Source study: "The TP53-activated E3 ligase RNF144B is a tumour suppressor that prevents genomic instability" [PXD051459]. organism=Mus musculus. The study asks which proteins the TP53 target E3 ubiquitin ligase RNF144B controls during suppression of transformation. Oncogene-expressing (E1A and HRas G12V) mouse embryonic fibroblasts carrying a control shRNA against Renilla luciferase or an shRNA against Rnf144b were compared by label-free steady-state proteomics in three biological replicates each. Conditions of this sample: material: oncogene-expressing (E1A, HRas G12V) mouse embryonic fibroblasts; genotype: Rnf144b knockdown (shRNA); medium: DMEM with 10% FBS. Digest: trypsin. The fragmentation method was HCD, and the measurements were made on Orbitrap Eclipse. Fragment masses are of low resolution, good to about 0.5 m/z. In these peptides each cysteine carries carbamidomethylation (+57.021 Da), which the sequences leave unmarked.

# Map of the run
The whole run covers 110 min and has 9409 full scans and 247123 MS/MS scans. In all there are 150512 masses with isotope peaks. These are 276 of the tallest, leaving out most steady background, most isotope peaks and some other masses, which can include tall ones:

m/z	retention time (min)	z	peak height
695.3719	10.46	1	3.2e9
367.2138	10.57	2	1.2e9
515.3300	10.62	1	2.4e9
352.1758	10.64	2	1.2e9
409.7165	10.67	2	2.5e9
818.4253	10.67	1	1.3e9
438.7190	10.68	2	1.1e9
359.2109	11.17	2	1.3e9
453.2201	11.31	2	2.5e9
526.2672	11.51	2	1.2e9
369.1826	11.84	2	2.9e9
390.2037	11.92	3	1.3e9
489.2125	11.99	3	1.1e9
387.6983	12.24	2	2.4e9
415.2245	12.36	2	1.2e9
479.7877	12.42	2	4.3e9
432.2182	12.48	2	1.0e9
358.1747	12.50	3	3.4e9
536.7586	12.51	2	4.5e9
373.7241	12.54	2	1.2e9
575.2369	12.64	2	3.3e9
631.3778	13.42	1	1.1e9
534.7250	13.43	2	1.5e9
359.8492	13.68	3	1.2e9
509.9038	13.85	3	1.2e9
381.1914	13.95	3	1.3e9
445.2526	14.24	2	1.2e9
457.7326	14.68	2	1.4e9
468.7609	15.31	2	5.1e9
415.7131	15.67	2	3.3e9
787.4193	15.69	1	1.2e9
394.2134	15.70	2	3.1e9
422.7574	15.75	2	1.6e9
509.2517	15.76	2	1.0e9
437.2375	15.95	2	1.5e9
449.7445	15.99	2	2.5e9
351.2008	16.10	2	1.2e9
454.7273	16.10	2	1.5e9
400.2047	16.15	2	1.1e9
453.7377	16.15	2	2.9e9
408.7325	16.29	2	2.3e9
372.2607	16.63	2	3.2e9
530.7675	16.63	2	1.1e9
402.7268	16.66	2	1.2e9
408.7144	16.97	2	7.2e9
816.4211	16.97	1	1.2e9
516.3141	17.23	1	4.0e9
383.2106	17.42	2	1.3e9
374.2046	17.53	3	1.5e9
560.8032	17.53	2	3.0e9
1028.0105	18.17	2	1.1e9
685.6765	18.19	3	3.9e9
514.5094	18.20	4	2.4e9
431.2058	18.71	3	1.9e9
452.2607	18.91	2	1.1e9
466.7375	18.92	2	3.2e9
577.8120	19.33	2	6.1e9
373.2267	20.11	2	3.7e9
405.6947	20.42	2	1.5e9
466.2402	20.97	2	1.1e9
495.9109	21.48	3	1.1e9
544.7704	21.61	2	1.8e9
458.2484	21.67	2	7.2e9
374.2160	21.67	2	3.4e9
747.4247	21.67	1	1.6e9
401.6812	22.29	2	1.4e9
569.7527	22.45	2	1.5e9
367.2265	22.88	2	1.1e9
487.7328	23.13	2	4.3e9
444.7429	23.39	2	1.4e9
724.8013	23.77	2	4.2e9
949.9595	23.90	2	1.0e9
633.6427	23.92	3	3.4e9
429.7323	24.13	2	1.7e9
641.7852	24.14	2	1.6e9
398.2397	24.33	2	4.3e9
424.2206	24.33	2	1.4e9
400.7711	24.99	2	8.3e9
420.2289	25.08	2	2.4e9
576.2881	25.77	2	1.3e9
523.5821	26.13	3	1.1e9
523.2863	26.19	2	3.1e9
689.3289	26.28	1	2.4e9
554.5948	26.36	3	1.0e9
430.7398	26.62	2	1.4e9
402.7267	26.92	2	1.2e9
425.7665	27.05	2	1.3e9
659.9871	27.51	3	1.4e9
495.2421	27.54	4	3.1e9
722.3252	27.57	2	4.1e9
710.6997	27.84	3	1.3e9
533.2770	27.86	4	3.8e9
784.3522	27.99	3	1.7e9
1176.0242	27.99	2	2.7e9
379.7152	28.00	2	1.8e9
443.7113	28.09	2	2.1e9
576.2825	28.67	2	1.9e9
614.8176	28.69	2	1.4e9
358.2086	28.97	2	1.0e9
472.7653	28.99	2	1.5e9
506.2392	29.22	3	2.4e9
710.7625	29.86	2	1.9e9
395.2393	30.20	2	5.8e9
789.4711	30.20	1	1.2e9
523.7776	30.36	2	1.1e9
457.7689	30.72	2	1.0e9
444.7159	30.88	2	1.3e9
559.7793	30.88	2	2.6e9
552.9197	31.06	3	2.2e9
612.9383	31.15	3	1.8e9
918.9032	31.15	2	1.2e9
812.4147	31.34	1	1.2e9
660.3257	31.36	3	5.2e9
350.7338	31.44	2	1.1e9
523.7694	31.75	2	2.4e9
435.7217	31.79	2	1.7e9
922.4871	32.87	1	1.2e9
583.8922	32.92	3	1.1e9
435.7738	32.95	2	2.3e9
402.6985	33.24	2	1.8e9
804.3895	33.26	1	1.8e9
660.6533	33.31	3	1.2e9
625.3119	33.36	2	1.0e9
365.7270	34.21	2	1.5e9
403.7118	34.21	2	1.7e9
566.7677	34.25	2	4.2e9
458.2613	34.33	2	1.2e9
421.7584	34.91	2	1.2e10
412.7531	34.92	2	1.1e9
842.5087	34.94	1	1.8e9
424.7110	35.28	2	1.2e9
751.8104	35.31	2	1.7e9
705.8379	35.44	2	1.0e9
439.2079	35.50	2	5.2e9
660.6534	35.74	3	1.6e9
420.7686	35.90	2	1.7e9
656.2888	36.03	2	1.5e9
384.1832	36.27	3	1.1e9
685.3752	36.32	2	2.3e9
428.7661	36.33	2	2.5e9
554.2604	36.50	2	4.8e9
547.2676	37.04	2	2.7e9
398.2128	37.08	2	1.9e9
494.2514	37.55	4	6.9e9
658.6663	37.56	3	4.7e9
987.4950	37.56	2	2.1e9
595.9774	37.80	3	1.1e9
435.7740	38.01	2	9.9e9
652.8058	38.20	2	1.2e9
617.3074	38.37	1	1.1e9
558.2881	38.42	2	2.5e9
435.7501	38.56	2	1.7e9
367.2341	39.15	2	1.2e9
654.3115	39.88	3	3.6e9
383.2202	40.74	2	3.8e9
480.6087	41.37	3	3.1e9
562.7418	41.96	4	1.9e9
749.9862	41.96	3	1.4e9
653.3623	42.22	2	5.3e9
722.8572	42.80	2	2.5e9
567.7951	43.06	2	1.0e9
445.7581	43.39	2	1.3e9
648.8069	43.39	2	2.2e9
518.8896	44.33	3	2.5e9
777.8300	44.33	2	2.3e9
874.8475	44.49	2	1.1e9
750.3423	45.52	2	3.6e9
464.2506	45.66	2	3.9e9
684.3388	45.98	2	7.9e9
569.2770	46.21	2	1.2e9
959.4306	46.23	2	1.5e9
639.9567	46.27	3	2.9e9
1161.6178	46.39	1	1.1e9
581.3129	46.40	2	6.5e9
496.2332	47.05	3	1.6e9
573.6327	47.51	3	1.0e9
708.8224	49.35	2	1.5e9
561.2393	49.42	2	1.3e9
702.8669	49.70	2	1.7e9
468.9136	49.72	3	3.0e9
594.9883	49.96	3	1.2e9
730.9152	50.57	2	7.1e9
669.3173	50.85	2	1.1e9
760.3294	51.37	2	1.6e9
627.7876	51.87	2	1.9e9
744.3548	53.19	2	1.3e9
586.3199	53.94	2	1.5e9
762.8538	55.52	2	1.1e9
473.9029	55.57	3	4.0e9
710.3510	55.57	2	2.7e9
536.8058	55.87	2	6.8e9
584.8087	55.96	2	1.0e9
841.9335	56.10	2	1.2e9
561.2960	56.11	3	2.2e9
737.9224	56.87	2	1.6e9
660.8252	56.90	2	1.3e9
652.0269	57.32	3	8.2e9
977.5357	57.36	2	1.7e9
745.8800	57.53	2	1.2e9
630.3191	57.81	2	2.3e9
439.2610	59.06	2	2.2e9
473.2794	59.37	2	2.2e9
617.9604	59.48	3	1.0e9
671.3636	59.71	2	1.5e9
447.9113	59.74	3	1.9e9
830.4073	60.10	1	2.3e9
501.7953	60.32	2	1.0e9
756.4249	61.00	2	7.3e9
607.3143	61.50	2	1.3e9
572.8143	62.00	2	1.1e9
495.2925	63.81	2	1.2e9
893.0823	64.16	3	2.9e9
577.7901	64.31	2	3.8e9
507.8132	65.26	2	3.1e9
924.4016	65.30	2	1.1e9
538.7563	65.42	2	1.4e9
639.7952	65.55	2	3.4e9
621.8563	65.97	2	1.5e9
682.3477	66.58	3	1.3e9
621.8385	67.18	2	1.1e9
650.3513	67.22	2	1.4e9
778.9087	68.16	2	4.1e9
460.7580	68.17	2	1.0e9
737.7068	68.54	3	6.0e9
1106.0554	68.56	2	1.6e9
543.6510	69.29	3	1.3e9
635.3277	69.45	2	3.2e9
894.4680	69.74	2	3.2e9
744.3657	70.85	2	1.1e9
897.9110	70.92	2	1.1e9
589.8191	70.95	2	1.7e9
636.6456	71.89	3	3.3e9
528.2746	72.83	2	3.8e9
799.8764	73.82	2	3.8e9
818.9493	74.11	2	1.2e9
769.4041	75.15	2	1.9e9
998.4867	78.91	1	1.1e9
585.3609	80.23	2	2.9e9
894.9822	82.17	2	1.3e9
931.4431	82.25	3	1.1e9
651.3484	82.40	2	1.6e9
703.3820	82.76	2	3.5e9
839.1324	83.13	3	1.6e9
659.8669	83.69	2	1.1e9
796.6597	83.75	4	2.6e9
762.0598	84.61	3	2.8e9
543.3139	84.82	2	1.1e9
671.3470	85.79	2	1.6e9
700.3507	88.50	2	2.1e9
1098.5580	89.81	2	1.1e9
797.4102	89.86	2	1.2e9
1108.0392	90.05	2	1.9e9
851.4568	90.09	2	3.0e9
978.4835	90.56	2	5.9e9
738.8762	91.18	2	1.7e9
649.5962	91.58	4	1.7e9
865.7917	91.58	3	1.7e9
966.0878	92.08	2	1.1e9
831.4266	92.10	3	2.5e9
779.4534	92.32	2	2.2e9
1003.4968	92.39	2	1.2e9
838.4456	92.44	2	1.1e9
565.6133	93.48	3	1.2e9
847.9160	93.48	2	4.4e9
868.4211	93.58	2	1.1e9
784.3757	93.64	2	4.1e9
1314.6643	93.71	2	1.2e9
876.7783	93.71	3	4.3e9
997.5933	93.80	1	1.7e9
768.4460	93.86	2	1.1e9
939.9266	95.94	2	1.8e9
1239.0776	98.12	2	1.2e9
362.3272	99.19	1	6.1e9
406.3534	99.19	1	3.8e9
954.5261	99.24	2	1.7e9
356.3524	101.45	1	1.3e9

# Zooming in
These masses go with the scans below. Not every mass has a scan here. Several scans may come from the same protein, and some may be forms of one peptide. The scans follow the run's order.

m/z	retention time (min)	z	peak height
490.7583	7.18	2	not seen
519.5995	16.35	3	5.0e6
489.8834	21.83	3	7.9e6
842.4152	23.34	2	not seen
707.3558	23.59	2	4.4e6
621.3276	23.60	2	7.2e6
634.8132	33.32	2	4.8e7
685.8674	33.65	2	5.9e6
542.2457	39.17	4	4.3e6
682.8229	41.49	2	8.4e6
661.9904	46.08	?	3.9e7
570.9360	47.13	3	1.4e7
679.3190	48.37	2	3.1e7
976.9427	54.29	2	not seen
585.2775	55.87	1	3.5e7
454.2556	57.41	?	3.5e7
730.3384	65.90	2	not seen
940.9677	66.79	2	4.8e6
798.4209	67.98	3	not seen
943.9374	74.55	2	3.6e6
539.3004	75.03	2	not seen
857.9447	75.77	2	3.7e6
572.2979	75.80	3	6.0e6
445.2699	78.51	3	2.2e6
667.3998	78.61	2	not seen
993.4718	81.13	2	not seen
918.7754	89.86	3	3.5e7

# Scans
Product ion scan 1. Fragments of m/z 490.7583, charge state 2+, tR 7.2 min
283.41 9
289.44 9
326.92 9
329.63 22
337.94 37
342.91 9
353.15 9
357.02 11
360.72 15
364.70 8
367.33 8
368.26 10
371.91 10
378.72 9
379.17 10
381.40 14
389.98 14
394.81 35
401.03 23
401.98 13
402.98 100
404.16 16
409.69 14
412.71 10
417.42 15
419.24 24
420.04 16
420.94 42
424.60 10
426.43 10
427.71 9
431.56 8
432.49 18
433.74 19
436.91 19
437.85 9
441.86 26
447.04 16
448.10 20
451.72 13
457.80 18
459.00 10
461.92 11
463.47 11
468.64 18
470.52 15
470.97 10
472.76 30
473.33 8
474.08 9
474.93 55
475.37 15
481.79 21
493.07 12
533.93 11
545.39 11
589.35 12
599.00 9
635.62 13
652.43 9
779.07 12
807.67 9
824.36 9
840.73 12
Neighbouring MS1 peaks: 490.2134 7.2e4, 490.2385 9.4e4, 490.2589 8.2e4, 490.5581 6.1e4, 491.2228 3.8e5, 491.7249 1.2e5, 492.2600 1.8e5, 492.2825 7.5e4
Ranking: unknown

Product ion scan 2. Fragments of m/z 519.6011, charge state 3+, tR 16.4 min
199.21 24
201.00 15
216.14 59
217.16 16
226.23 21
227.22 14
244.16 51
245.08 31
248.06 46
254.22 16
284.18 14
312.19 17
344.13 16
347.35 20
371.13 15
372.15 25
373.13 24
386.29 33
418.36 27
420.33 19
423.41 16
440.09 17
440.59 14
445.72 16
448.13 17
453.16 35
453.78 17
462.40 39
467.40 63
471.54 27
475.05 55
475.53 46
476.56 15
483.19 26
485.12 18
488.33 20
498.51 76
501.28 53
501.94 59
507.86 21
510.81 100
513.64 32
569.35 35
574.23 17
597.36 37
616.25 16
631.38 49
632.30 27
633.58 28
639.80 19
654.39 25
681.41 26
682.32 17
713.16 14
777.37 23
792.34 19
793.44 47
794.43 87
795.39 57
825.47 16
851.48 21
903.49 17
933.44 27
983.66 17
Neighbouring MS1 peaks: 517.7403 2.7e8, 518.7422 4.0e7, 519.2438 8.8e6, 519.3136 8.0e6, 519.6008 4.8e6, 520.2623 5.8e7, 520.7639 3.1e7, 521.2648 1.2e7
Ranking: {"RGAGVGVGGGGTGVGGGER": "very high, 99%"}
Peak annotations:
498.51,b6
475.05,y5
631.38,y7
597.36,b7
513.64,parent-H2O^3
418.36,y4
654.39,b8
903.49,y11
983.66,b13
574.23,y6
825.47,b11

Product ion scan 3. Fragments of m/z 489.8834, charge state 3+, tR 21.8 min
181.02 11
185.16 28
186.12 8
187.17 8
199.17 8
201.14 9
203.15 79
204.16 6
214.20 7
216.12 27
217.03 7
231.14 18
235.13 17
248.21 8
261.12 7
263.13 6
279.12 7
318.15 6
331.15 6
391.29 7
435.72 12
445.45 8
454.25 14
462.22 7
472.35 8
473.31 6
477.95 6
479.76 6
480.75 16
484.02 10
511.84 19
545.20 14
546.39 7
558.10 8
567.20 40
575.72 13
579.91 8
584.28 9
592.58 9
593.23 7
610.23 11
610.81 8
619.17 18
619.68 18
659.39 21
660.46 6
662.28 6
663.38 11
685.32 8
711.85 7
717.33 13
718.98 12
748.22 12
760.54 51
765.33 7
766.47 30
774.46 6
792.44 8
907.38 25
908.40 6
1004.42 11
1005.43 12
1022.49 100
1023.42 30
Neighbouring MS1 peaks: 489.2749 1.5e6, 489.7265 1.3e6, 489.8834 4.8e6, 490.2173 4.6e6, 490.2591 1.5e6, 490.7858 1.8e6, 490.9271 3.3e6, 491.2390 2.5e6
Ranking: {"VMSQN[Deamidated]FTNCHTK": "very high, 98%"}
Peak annotations:
1022.49,y8
203.15,a2
760.54,y6
1023.42,y8 M+1
907.38,y7
659.39,y5
511.84,y8^2
619.68,y10^2
231.14,b2
454.25,y7^2
545.20,y4
575.72,y9^2
1005.43,y8-NH3
484.02,parent-H2O^3
248.21,y2
462.22,b8^2
546.39,y4 M+1
908.40,y7 M+1
660.46,y5 M+1
318.15,b3

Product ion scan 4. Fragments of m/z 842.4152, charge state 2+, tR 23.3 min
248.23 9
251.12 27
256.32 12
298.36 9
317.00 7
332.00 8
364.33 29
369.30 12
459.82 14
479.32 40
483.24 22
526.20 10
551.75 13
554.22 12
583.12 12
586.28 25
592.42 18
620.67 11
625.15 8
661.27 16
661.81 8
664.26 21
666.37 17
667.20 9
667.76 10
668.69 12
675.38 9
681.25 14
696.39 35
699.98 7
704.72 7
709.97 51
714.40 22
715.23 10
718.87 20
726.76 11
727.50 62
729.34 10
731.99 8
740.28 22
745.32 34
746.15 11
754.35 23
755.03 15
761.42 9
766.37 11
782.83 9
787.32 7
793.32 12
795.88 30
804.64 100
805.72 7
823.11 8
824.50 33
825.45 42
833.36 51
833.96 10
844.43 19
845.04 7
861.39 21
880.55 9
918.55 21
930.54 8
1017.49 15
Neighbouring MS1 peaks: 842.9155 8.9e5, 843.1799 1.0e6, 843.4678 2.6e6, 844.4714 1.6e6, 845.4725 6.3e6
Ranking: {"RVLGQLHGGPSSCSATG": "very high, 99%"}
Peak annotations:
804.64,b7
833.36,parent-H2O^2
918.55,b9
861.39,b8
844.43,b8-NH3
1017.49,y11
369.30,b3
256.32,b2
554.22,b5
766.37,y8
248.23,y3
880.55,y10
823.11,y9
317.00,y4-H2O
787.32,b7-NH3
805.72,b7 M+1

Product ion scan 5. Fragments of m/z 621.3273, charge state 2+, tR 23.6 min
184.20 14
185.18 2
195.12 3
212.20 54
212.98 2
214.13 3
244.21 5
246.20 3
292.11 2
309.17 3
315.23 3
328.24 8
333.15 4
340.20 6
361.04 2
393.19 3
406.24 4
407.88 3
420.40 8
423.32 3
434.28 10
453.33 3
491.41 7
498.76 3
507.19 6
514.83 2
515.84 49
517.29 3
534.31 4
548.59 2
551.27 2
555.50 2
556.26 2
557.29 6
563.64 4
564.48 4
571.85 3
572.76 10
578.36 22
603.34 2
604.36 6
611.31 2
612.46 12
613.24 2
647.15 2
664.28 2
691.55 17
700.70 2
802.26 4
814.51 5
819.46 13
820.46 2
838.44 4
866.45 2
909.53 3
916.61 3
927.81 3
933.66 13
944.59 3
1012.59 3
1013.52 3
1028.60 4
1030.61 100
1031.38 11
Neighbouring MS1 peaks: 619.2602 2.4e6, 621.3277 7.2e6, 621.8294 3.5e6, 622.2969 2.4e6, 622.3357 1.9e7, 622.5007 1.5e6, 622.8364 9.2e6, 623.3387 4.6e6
Ranking: {"PNPNQISASSVK": "very high, 99%"}
Peak annotations:
1030.61,y10
212.20,b2
515.84,y10^2
578.36,y6
691.55,y7
184.20,a2
933.66,y9
819.46,y8
612.46,parent-H2O^2
572.76,y11^2
420.40,y4
491.41,y5
333.15,y3
534.31,b5-NH3
406.24,b4-NH3
1013.52,y10-NH3
195.12,b2-NH3
909.53,b9
423.32,b4
1012.59,y10-H2O
246.20,y2
315.23,y3-H2O
309.17,b3
916.61,y9-NH3
664.28,b6
551.27,b5
820.46,y8 M+1

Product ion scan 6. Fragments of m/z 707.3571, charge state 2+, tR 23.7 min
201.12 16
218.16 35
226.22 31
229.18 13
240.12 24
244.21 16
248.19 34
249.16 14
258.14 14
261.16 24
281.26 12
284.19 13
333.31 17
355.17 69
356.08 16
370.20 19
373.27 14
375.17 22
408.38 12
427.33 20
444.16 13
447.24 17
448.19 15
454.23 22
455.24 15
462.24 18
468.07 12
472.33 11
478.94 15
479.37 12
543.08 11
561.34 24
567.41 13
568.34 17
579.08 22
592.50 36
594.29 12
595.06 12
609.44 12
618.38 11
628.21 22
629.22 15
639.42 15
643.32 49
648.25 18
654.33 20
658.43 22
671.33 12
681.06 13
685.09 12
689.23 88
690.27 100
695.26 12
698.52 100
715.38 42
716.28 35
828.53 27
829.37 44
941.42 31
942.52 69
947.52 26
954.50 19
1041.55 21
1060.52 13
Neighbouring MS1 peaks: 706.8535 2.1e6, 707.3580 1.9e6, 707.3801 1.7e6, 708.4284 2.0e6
Ranking: {"LKMPDMHVSMPK": "very high, 99%"}
Peak annotations:
355.17,b3-H2O
829.37,y7
226.22,y2-H2O
561.34,y5
375.17,y3
1041.55,y9
462.24,y4
568.34,b5-NH3
244.21,y2
373.27,b3
567.41,b5-H2O
444.16,y4-H2O

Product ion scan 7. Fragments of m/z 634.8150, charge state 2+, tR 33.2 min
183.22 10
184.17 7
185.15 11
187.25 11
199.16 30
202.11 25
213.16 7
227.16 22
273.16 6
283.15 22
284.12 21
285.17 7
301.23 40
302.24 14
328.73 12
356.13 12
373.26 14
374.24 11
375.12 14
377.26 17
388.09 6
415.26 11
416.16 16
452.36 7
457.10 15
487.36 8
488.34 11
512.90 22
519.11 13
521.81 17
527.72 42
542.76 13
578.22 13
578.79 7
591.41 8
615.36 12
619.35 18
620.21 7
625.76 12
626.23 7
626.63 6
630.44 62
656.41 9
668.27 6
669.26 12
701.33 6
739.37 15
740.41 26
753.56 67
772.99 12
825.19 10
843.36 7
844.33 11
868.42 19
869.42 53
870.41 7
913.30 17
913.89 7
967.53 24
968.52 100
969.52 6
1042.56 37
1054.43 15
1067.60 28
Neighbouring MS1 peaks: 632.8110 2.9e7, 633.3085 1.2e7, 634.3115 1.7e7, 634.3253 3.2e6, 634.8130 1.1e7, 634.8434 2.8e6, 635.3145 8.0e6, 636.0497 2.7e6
Ranking: {"LLECPHMNVR": "very high, 99%"}
Peak annotations:
753.56,y6
1042.56,y8
199.16,a2
227.16,b2
913.30,y7
377.26,y6^2
521.81,y8^2
519.11,y4
578.22,y9^2
625.76,parent-H2O^2
356.13,b3
328.73,y5^2
488.34,a4
656.41,y5
388.09,y3

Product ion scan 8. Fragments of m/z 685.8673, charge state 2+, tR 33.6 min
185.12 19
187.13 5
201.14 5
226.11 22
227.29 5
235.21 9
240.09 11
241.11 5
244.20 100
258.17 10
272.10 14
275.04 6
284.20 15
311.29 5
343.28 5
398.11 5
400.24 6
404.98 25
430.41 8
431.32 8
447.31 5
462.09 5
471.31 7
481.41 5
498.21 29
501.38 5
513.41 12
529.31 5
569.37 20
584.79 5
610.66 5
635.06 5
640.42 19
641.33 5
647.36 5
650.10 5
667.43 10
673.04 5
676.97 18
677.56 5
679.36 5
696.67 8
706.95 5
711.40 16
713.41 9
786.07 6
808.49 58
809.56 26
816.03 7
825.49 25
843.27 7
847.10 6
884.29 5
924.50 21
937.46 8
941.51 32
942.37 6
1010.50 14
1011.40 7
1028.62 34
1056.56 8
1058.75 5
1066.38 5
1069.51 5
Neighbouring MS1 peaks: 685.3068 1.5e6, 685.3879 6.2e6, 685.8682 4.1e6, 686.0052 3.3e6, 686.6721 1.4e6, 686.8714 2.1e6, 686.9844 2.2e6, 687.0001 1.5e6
Ranking: {"RLQDAELDSVPK": "very high, 99%"}
Peak annotations:
244.20,y2
808.49,b7-H2O
1028.62,b9
941.51,b8
809.56,b7-H2O M+1
226.11,y2-H2O
924.50,b8-NH3
640.42,y6-H2O
676.97,parent-H2O^2
1010.50,b9-H2O
513.41,b4
713.41,b6
430.41,y4
1011.40,b9-H2O M+1
942.37,b8 M+1
343.28,y3

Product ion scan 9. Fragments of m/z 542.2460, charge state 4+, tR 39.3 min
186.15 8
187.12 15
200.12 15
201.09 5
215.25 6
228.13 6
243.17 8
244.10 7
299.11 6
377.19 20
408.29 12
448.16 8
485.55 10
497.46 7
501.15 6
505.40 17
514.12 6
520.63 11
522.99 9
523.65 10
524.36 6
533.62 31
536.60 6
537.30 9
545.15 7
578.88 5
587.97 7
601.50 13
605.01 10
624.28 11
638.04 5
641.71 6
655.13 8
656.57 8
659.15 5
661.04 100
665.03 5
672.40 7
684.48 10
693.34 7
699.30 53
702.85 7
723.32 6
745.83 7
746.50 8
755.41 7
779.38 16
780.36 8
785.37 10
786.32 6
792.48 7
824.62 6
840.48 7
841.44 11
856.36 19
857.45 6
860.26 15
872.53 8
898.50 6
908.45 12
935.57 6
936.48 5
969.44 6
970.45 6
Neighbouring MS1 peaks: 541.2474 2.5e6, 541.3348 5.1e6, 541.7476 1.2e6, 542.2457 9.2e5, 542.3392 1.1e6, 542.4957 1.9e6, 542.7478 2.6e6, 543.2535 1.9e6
Ranking: {"ADGYRIPFNSHEGGCGAAMR": "very high, 99%"}
Peak annotations:
661.04,y18^3
699.30,y19^3
377.19,y3
505.40,y5
779.38,y8
187.12,b2
860.26,b16^2
908.45,y9
523.65,y10^2
780.36,y8 M+1
448.16,y4
745.83,y14^2
755.41,b7-H2O

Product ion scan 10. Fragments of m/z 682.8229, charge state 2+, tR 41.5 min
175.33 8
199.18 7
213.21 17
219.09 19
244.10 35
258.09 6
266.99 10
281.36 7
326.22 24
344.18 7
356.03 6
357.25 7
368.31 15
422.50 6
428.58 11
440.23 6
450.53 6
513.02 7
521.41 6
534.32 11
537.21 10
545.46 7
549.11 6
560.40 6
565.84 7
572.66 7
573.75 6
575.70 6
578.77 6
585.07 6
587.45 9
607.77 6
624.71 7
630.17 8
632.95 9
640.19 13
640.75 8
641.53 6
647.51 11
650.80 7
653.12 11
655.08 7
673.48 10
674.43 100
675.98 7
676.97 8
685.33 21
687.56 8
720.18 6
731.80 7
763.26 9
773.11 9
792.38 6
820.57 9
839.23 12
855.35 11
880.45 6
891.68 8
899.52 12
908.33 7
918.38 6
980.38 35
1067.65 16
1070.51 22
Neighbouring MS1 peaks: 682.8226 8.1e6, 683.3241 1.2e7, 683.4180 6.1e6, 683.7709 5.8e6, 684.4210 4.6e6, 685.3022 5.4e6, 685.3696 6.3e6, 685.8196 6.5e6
Ranking: none found

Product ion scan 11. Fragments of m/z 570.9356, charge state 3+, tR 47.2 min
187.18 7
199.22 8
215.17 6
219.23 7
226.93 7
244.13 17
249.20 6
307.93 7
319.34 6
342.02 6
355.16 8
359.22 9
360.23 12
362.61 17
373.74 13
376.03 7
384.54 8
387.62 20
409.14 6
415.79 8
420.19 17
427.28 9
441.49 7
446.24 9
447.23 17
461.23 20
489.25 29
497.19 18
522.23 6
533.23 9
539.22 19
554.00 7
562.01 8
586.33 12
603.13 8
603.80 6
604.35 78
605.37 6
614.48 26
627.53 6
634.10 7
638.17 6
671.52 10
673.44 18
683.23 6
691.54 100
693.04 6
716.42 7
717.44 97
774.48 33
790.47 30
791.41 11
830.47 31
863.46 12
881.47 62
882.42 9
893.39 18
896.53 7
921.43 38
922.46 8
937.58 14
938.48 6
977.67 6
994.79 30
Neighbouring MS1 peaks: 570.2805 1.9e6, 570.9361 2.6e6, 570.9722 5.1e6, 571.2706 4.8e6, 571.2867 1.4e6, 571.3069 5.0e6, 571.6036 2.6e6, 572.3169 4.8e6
Ranking: {"ERCPACFVGTITGDK": "very high, 99%"}
Peak annotations:
691.54,y7
921.43,b7
774.48,b6
790.47,y8
614.48,b5
461.23,b7^2
539.22,b9^2
420.19,y4
244.13,y2-H2O
937.58,y9
586.33,a5
533.23,y5
446.24,b3
922.46,b7 M+1
307.93,b5^2
716.42,b13-H2O^2
938.48,y9 M+1
319.34,y3

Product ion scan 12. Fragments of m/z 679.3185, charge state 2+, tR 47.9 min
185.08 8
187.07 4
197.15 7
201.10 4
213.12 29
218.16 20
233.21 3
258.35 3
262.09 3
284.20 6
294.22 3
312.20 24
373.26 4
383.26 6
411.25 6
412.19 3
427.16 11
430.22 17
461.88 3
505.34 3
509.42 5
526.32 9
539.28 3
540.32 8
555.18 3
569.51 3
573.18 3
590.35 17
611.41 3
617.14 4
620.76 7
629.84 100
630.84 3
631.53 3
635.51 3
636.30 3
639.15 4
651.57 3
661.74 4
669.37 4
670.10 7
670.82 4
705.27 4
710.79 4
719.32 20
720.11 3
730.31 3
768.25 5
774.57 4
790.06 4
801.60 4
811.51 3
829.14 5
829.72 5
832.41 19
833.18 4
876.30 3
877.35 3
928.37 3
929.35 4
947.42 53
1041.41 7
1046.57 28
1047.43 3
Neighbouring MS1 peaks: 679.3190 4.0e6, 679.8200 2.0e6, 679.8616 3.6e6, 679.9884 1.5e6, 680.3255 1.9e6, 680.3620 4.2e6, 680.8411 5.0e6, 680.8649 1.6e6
Ranking: {"VPDVDLECPDAK": "very high, 99%"}
Peak annotations:
629.84,y11^2
947.42,y8
1046.57,y9
312.20,b3
218.16,y2
719.32,y6
832.41,y7
590.35,y5
430.22,y4
526.32,b5
197.15,b2
411.25,b4
284.20,a3
383.26,a4
929.35,y8-H2O
201.10,y2-NH3
928.37,b8
1047.43,y9 M+1
294.22,b3-H2O

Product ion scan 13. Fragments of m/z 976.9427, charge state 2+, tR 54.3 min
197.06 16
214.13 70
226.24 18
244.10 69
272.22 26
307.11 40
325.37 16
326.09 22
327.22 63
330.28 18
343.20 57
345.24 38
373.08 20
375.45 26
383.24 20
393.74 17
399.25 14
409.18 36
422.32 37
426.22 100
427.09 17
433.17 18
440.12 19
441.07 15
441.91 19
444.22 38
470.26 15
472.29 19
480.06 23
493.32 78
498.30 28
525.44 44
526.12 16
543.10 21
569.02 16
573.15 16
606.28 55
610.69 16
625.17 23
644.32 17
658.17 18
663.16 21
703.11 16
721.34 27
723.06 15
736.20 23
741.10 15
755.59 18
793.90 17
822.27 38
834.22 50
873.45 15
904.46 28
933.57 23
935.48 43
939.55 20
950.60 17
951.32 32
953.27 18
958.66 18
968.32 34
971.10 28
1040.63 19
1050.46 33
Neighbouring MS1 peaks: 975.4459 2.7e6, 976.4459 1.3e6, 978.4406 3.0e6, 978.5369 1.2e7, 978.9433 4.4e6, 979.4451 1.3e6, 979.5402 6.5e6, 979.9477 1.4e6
Ranking: {"VNETVESGSDTLDLADCK": "very high, 99%"}
Peak annotations:
426.22,b4-H2O
493.32,y4
214.13,b2
343.20,b3
606.28,y5
935.48,y8
307.11,y2
444.22,b4
422.32,y3
968.32,parent-H2O^2
1050.46,y9
721.34,y6
326.09,b3-NH3
755.59,y14^2
644.32,a6
427.09,b4-H2O M+1
197.06,b2-NH3

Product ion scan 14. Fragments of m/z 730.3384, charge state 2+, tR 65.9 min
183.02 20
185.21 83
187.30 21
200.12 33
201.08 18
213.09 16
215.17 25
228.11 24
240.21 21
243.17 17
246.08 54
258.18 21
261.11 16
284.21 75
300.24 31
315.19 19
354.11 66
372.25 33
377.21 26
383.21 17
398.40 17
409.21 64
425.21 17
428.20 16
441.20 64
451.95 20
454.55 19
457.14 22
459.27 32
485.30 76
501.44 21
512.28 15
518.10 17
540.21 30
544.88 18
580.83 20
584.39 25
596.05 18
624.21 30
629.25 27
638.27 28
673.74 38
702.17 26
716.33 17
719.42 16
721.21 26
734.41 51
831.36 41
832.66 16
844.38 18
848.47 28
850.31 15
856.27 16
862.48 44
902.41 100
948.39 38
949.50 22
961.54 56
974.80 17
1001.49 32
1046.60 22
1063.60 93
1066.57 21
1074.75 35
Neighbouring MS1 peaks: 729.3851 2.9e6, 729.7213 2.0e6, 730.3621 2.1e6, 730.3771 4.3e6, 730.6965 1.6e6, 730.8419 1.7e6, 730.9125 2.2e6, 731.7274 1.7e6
Ranking: {"[Gln->pyro-Glu]-QFLSVAEDTSDHK": "very high, 99%"}
Peak annotations:
902.41,y8
284.21,y2
441.20,b4-H2O
831.36,y7
372.25,b3
459.27,b4
1001.49,y9
540.21,b5-H2O
629.25,b6
501.44,y9^2
451.95,y8^2
544.88,y10^2

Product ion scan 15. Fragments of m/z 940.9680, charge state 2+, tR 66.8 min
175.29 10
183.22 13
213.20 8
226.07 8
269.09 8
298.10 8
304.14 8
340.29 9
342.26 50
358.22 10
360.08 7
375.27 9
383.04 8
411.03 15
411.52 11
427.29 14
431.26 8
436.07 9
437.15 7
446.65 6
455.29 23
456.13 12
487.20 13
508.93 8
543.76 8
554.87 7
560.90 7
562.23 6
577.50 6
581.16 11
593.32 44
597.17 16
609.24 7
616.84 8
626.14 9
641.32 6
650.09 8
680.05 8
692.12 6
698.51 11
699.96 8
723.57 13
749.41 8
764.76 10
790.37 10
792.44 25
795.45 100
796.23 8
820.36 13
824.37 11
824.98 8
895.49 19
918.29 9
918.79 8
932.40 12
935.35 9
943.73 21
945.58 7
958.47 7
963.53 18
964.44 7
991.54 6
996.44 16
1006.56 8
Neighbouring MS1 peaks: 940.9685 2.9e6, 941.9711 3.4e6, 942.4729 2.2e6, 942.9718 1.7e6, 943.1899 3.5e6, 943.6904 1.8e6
Ranking: {"[Gln->pyro-Glu]-QGELLRDPAQCAAIAER": "very high, 99%"}
Peak annotations:
795.45,b7
792.44,y14^2
963.53,b9
411.03,b4
790.37,y7
175.29,y1
358.22,y3-NH3
375.27,y3
918.29,y8
298.10,b3
304.14,y2
543.76,y10^2
945.58,b9-H2O
964.44,b9 M+1

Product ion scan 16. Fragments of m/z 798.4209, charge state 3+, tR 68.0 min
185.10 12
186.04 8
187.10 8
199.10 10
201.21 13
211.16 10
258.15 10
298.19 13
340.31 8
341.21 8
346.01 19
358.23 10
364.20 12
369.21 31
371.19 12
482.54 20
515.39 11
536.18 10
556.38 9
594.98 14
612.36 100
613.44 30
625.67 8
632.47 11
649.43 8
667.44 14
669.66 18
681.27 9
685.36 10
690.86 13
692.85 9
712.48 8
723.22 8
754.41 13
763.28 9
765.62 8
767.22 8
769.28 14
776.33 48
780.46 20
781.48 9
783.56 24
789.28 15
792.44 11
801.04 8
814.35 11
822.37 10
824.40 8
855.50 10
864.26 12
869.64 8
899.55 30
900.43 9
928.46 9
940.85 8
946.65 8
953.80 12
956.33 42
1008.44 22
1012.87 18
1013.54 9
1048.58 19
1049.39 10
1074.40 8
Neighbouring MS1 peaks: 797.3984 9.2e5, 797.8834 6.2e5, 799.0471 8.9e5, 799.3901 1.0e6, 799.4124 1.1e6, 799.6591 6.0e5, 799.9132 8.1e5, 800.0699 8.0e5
Ranking: {"SPLALLAQ[Deamidated]TCSQIGKPDPPPSSK": "very low, 35%", "SPLALLAQTCSQIGKPDPPPSSK isolated at M+1": "very low, 30%", "SPLALLAQTCSQ[Deamidated]IGKPDPPPSSK": "very low, 25%"}
Peak annotations (top candidate):
612.36,y6
776.33,b15-H2O^2
956.33,y18^2
369.21,b4
613.44,y6 M+1
1048.58,y20^2
669.66,y13^2
298.19,b3
185.10,b2
364.20,y7^2
515.39,y5
792.44,parent-H2O^3
258.15,y5^2
692.85,b13^2
824.40,y8
625.67,y12^2
712.48,b14-H2O^2

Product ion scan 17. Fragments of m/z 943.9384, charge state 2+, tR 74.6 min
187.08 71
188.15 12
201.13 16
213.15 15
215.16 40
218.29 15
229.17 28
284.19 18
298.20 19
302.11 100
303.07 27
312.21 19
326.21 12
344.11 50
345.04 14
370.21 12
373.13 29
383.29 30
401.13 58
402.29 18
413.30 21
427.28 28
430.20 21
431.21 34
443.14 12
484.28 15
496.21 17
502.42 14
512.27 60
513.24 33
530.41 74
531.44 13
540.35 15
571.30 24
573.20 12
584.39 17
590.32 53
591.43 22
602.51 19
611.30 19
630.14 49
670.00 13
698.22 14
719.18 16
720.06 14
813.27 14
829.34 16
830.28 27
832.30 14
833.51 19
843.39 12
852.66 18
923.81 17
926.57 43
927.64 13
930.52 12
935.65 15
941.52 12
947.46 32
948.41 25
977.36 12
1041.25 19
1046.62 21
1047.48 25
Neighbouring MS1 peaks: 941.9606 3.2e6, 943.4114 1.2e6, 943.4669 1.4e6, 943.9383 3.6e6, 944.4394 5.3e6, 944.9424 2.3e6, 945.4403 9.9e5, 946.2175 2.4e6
Compared with scan 12, this peptide measures about 529.24 Da heavier. Shared peaks include that scan's y2, y4, y5, y6, y7, y8, y9 and y11^2.
Ranking: {"SVDVEVPDVDLECPDAK": "very high, 99%"}
Peak annotations:
302.11,b3
530.41,b5
187.08,b2
512.27,b5-H2O
401.13,b4
590.32,y5
630.14,y11^2
947.46,y8
383.29,b4-H2O
373.13,a4
591.43,y5 M+1
1046.62,y9
430.20,y4
611.30,b6-H2O
284.19,b3-H2O
402.29,b4 M+1
719.18,y6
201.13,y2-NH3
218.29,y2
832.30,y7
531.44,b5 M+1
573.20,y5-NH3

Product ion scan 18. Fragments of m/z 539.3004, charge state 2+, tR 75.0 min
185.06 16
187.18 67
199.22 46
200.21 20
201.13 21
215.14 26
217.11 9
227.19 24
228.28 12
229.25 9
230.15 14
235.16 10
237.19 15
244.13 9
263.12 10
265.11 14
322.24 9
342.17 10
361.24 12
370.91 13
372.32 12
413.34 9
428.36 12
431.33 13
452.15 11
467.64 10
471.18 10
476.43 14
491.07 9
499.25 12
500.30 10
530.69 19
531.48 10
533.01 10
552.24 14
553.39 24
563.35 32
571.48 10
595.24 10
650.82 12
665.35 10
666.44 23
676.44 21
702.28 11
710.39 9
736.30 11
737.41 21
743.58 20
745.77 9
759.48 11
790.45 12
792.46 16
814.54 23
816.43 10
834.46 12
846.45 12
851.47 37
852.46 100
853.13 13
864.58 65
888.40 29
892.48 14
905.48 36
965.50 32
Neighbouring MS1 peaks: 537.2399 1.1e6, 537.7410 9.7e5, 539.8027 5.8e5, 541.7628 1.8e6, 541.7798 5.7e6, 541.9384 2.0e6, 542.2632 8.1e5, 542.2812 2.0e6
Ranking: {"ILDALTEFR": "high, 90%"}
Peak annotations:
199.22,a2
851.47,y7
227.19,b2
552.24,y4
736.30,y6
665.35,y5
342.17,b3
413.34,b4
322.24,y2

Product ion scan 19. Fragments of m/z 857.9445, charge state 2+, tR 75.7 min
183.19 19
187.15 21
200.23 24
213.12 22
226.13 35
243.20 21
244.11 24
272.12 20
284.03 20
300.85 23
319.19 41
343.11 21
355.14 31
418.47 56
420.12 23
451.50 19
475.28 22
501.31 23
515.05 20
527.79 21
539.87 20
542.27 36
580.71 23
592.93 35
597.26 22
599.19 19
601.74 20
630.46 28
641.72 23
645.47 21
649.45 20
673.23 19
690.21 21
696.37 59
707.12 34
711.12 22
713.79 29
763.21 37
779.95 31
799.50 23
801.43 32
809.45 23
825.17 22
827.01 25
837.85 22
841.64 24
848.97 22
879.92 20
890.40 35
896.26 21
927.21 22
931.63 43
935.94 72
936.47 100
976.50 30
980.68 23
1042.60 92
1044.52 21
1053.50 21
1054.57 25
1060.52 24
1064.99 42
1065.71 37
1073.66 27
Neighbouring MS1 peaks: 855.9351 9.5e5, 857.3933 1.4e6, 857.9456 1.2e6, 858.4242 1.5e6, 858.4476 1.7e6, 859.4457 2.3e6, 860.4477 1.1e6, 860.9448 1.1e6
Ranking: {"KNEGLMWPELVVGDK": "high, 90%"}
Peak annotations:
1042.60,y9
319.19,y3
542.27,b5
226.13,b2-NH3
355.14,b3-NH3
630.46,y6
848.97,parent-H2O^2
243.20,b2
645.47,a6
673.23,b6

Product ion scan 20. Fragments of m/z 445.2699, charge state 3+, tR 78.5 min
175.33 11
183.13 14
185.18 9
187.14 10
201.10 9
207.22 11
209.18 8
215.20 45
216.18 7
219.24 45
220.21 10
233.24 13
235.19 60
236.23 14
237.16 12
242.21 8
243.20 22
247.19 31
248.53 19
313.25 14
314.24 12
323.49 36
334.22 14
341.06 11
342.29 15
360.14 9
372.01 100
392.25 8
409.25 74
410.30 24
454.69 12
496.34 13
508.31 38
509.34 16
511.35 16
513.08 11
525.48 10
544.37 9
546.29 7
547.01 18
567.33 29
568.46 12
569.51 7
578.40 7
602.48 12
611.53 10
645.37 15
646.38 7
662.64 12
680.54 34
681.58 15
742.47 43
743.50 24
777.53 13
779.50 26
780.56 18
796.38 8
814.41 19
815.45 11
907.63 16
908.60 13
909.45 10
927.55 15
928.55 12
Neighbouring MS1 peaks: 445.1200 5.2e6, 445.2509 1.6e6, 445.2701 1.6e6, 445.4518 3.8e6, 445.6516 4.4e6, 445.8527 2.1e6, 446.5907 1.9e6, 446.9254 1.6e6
Ranking: {"LEALQVLAHLAR": "very high, 99%"}
Peak annotations:
409.25,b4-H2O
215.20,a2
680.54,y6
567.33,y5
779.50,y7
410.30,b4-H2O M+1
243.20,b2
907.63,y8
342.29,y3-NH3
681.58,y6 M+1
496.34,y4
568.46,y5 M+1
341.06,y6^2 or y9^3
546.29,y10^2

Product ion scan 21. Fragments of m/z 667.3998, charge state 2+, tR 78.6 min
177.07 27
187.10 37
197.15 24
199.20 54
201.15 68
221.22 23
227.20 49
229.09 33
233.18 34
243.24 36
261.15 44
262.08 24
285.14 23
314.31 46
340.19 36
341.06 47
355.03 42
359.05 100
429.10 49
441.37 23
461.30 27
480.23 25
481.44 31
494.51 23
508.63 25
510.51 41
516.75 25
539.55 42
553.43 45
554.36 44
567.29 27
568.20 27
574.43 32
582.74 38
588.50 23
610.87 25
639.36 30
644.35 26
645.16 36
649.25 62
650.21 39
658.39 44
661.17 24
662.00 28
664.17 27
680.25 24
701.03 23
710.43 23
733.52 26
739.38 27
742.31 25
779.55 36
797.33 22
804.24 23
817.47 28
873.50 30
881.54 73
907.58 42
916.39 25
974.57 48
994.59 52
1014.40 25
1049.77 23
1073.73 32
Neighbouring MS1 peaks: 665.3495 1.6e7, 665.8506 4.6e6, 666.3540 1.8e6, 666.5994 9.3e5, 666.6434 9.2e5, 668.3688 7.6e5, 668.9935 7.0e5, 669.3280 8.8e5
Same neutral mass as scan 20, at another charge and at about the same time. Shared peaks include scan 20's b2, y5, y6, y7 and y8.
Ranking: {"LEALQVLAHLAR": "very high, 98%"}
Peak annotations:
359.05,y3
314.31,b3
658.39,parent-H2O^2
907.58,y8
779.55,y7
243.24,b2
567.29,y5
610.87,y11^2
680.25,y6

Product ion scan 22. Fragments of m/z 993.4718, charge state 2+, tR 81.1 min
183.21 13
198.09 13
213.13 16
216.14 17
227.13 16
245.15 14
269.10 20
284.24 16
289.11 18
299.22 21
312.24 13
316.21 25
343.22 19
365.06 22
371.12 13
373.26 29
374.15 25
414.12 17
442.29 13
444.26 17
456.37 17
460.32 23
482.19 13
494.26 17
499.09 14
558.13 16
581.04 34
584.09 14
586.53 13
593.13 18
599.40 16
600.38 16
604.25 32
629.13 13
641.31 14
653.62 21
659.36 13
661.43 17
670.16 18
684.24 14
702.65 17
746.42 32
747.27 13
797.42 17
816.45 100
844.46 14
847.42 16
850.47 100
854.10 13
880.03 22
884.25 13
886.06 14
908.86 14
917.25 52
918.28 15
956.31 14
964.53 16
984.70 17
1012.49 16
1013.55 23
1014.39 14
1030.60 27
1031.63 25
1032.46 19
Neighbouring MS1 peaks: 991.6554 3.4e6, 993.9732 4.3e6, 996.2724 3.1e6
Ranking: {"AGSAPAFGPEALTPDWENR": "high, 90%"}
Peak annotations:
816.45,y6
850.47,y15^2
917.25,y7
604.25,y4
1030.60,y8
269.10,b4-H2O
289.11,y2
984.70,parent-H2O^2
216.14,b3
1012.49,y8-H2O
918.28,y7 M+1
641.31,b8-H2O
886.06,y16^2
956.31,b11
659.36,b8
198.09,b3-H2O

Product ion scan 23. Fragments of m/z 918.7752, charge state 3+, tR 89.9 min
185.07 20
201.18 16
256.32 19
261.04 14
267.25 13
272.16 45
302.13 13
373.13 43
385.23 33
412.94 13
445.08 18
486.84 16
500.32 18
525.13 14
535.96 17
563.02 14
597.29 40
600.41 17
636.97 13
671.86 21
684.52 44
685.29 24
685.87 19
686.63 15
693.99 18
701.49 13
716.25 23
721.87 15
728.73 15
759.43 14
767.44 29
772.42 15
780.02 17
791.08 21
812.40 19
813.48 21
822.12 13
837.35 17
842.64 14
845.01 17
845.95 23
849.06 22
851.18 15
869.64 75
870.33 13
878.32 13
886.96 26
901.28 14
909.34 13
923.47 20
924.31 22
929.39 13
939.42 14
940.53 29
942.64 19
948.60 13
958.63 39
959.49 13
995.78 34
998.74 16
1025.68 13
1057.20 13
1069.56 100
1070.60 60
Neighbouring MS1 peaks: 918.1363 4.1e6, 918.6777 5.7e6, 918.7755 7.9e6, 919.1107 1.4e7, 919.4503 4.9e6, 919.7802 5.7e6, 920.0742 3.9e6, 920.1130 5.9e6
Ranking: {"VSDDTVMHLATAEALMEAGQSPDLPR": "very high, 99%"}
Peak annotations:
1069.56,y10 or b10
869.64,y8
272.16,y2
684.52,y6
597.29,y5
385.23,y3
940.53,y9
923.47,y9-NH3
812.40,y7
685.87,b13^2
500.32,y4
302.13,b3

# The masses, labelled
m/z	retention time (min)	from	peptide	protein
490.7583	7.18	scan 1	unlabelled	-
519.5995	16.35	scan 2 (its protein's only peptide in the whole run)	RGAGVGVGGGGTGVGGGER	Otud5 (rests on one peptide)
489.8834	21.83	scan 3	VMSQN[Deamidated]FTNCHTK	G3bp1
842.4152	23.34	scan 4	RVLGQLHGGPSSCSATG	Protease 1 (P15636) of Achromobacter lyticus, a contaminant
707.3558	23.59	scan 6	LKMPDMHVSMPK	Ahnak
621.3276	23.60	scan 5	PNPNQISASSVK	Mta1
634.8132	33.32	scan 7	LLECPHMNVR	Ipo4
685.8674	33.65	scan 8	RLQDAELDSVPK	Snap29
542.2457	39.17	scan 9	ADGYRIPFNSHEGGCGAAMR	Adprh
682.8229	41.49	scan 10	unlabelled	-
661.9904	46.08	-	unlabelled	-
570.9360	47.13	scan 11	ERCPACFVGTITGDK	Pfas
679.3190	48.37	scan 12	VPDVDLECPDAK	Ahnak
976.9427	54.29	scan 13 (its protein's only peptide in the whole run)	VNETVESGSDTLDLADCK	Lrrc20 (rests on one peptide)
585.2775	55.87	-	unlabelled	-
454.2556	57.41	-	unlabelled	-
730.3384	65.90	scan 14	[Gln->pyro-Glu]-QFLSVAEDTSDHK	Heatr6
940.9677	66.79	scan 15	[Gln->pyro-Glu]-QGELLRDPAQCAAIAER	Nudcd1
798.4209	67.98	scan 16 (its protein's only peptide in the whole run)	SPLALLAQ[Deamidated]TCSQIGKPDPPPSSK (modification uncertain)	Znf703 (rests on one peptide)
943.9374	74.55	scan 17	SVDVEVPDVDLECPDAK	Ahnak
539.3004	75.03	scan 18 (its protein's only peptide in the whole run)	ILDALTEFR	Fnip1 (rests on one peptide)
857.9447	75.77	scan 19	KNEGLMWPELVVGDK	Nudcd1
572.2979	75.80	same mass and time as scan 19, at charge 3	KNEGLMWPELVVGDK	Nudcd1
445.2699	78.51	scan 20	LEALQVLAHLAR	Heatr6
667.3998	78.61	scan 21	LEALQVLAHLAR	Heatr6
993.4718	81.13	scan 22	AGSAPAFGPEALTPDWENR	Psmb6
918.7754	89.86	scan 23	VSDDTVMHLATAEALMEAGQSPDLPR	Adprh

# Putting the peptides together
- Scans 6, 12 and 17: 3 peptides of AHNAK nucleoprotein (Ahnak, E9Q616). These scans cover residues 1938-1949, 2000-2016 and 3009-3020 of its 5656 residues.
- Scans 9 and 23: 2 peptides of ADP-ribosylhydrolase ARH1 (Adprh, P54923). These scans cover residues 58-83 and 120-139 of its 362 residues.
- Scans 14, 20 and 21: 2 peptides of HEAT repeat-containing protein 6 (Heatr6, Q6P1G0). These scans cover residues 493-505 and 692-703 of its 1184 residues.
- Scans 15 and 19: 2 peptides of NudC domain-containing protein 1 (Nudcd1, Q6PIP5). These scans cover residues 350-381 of its 582 residues.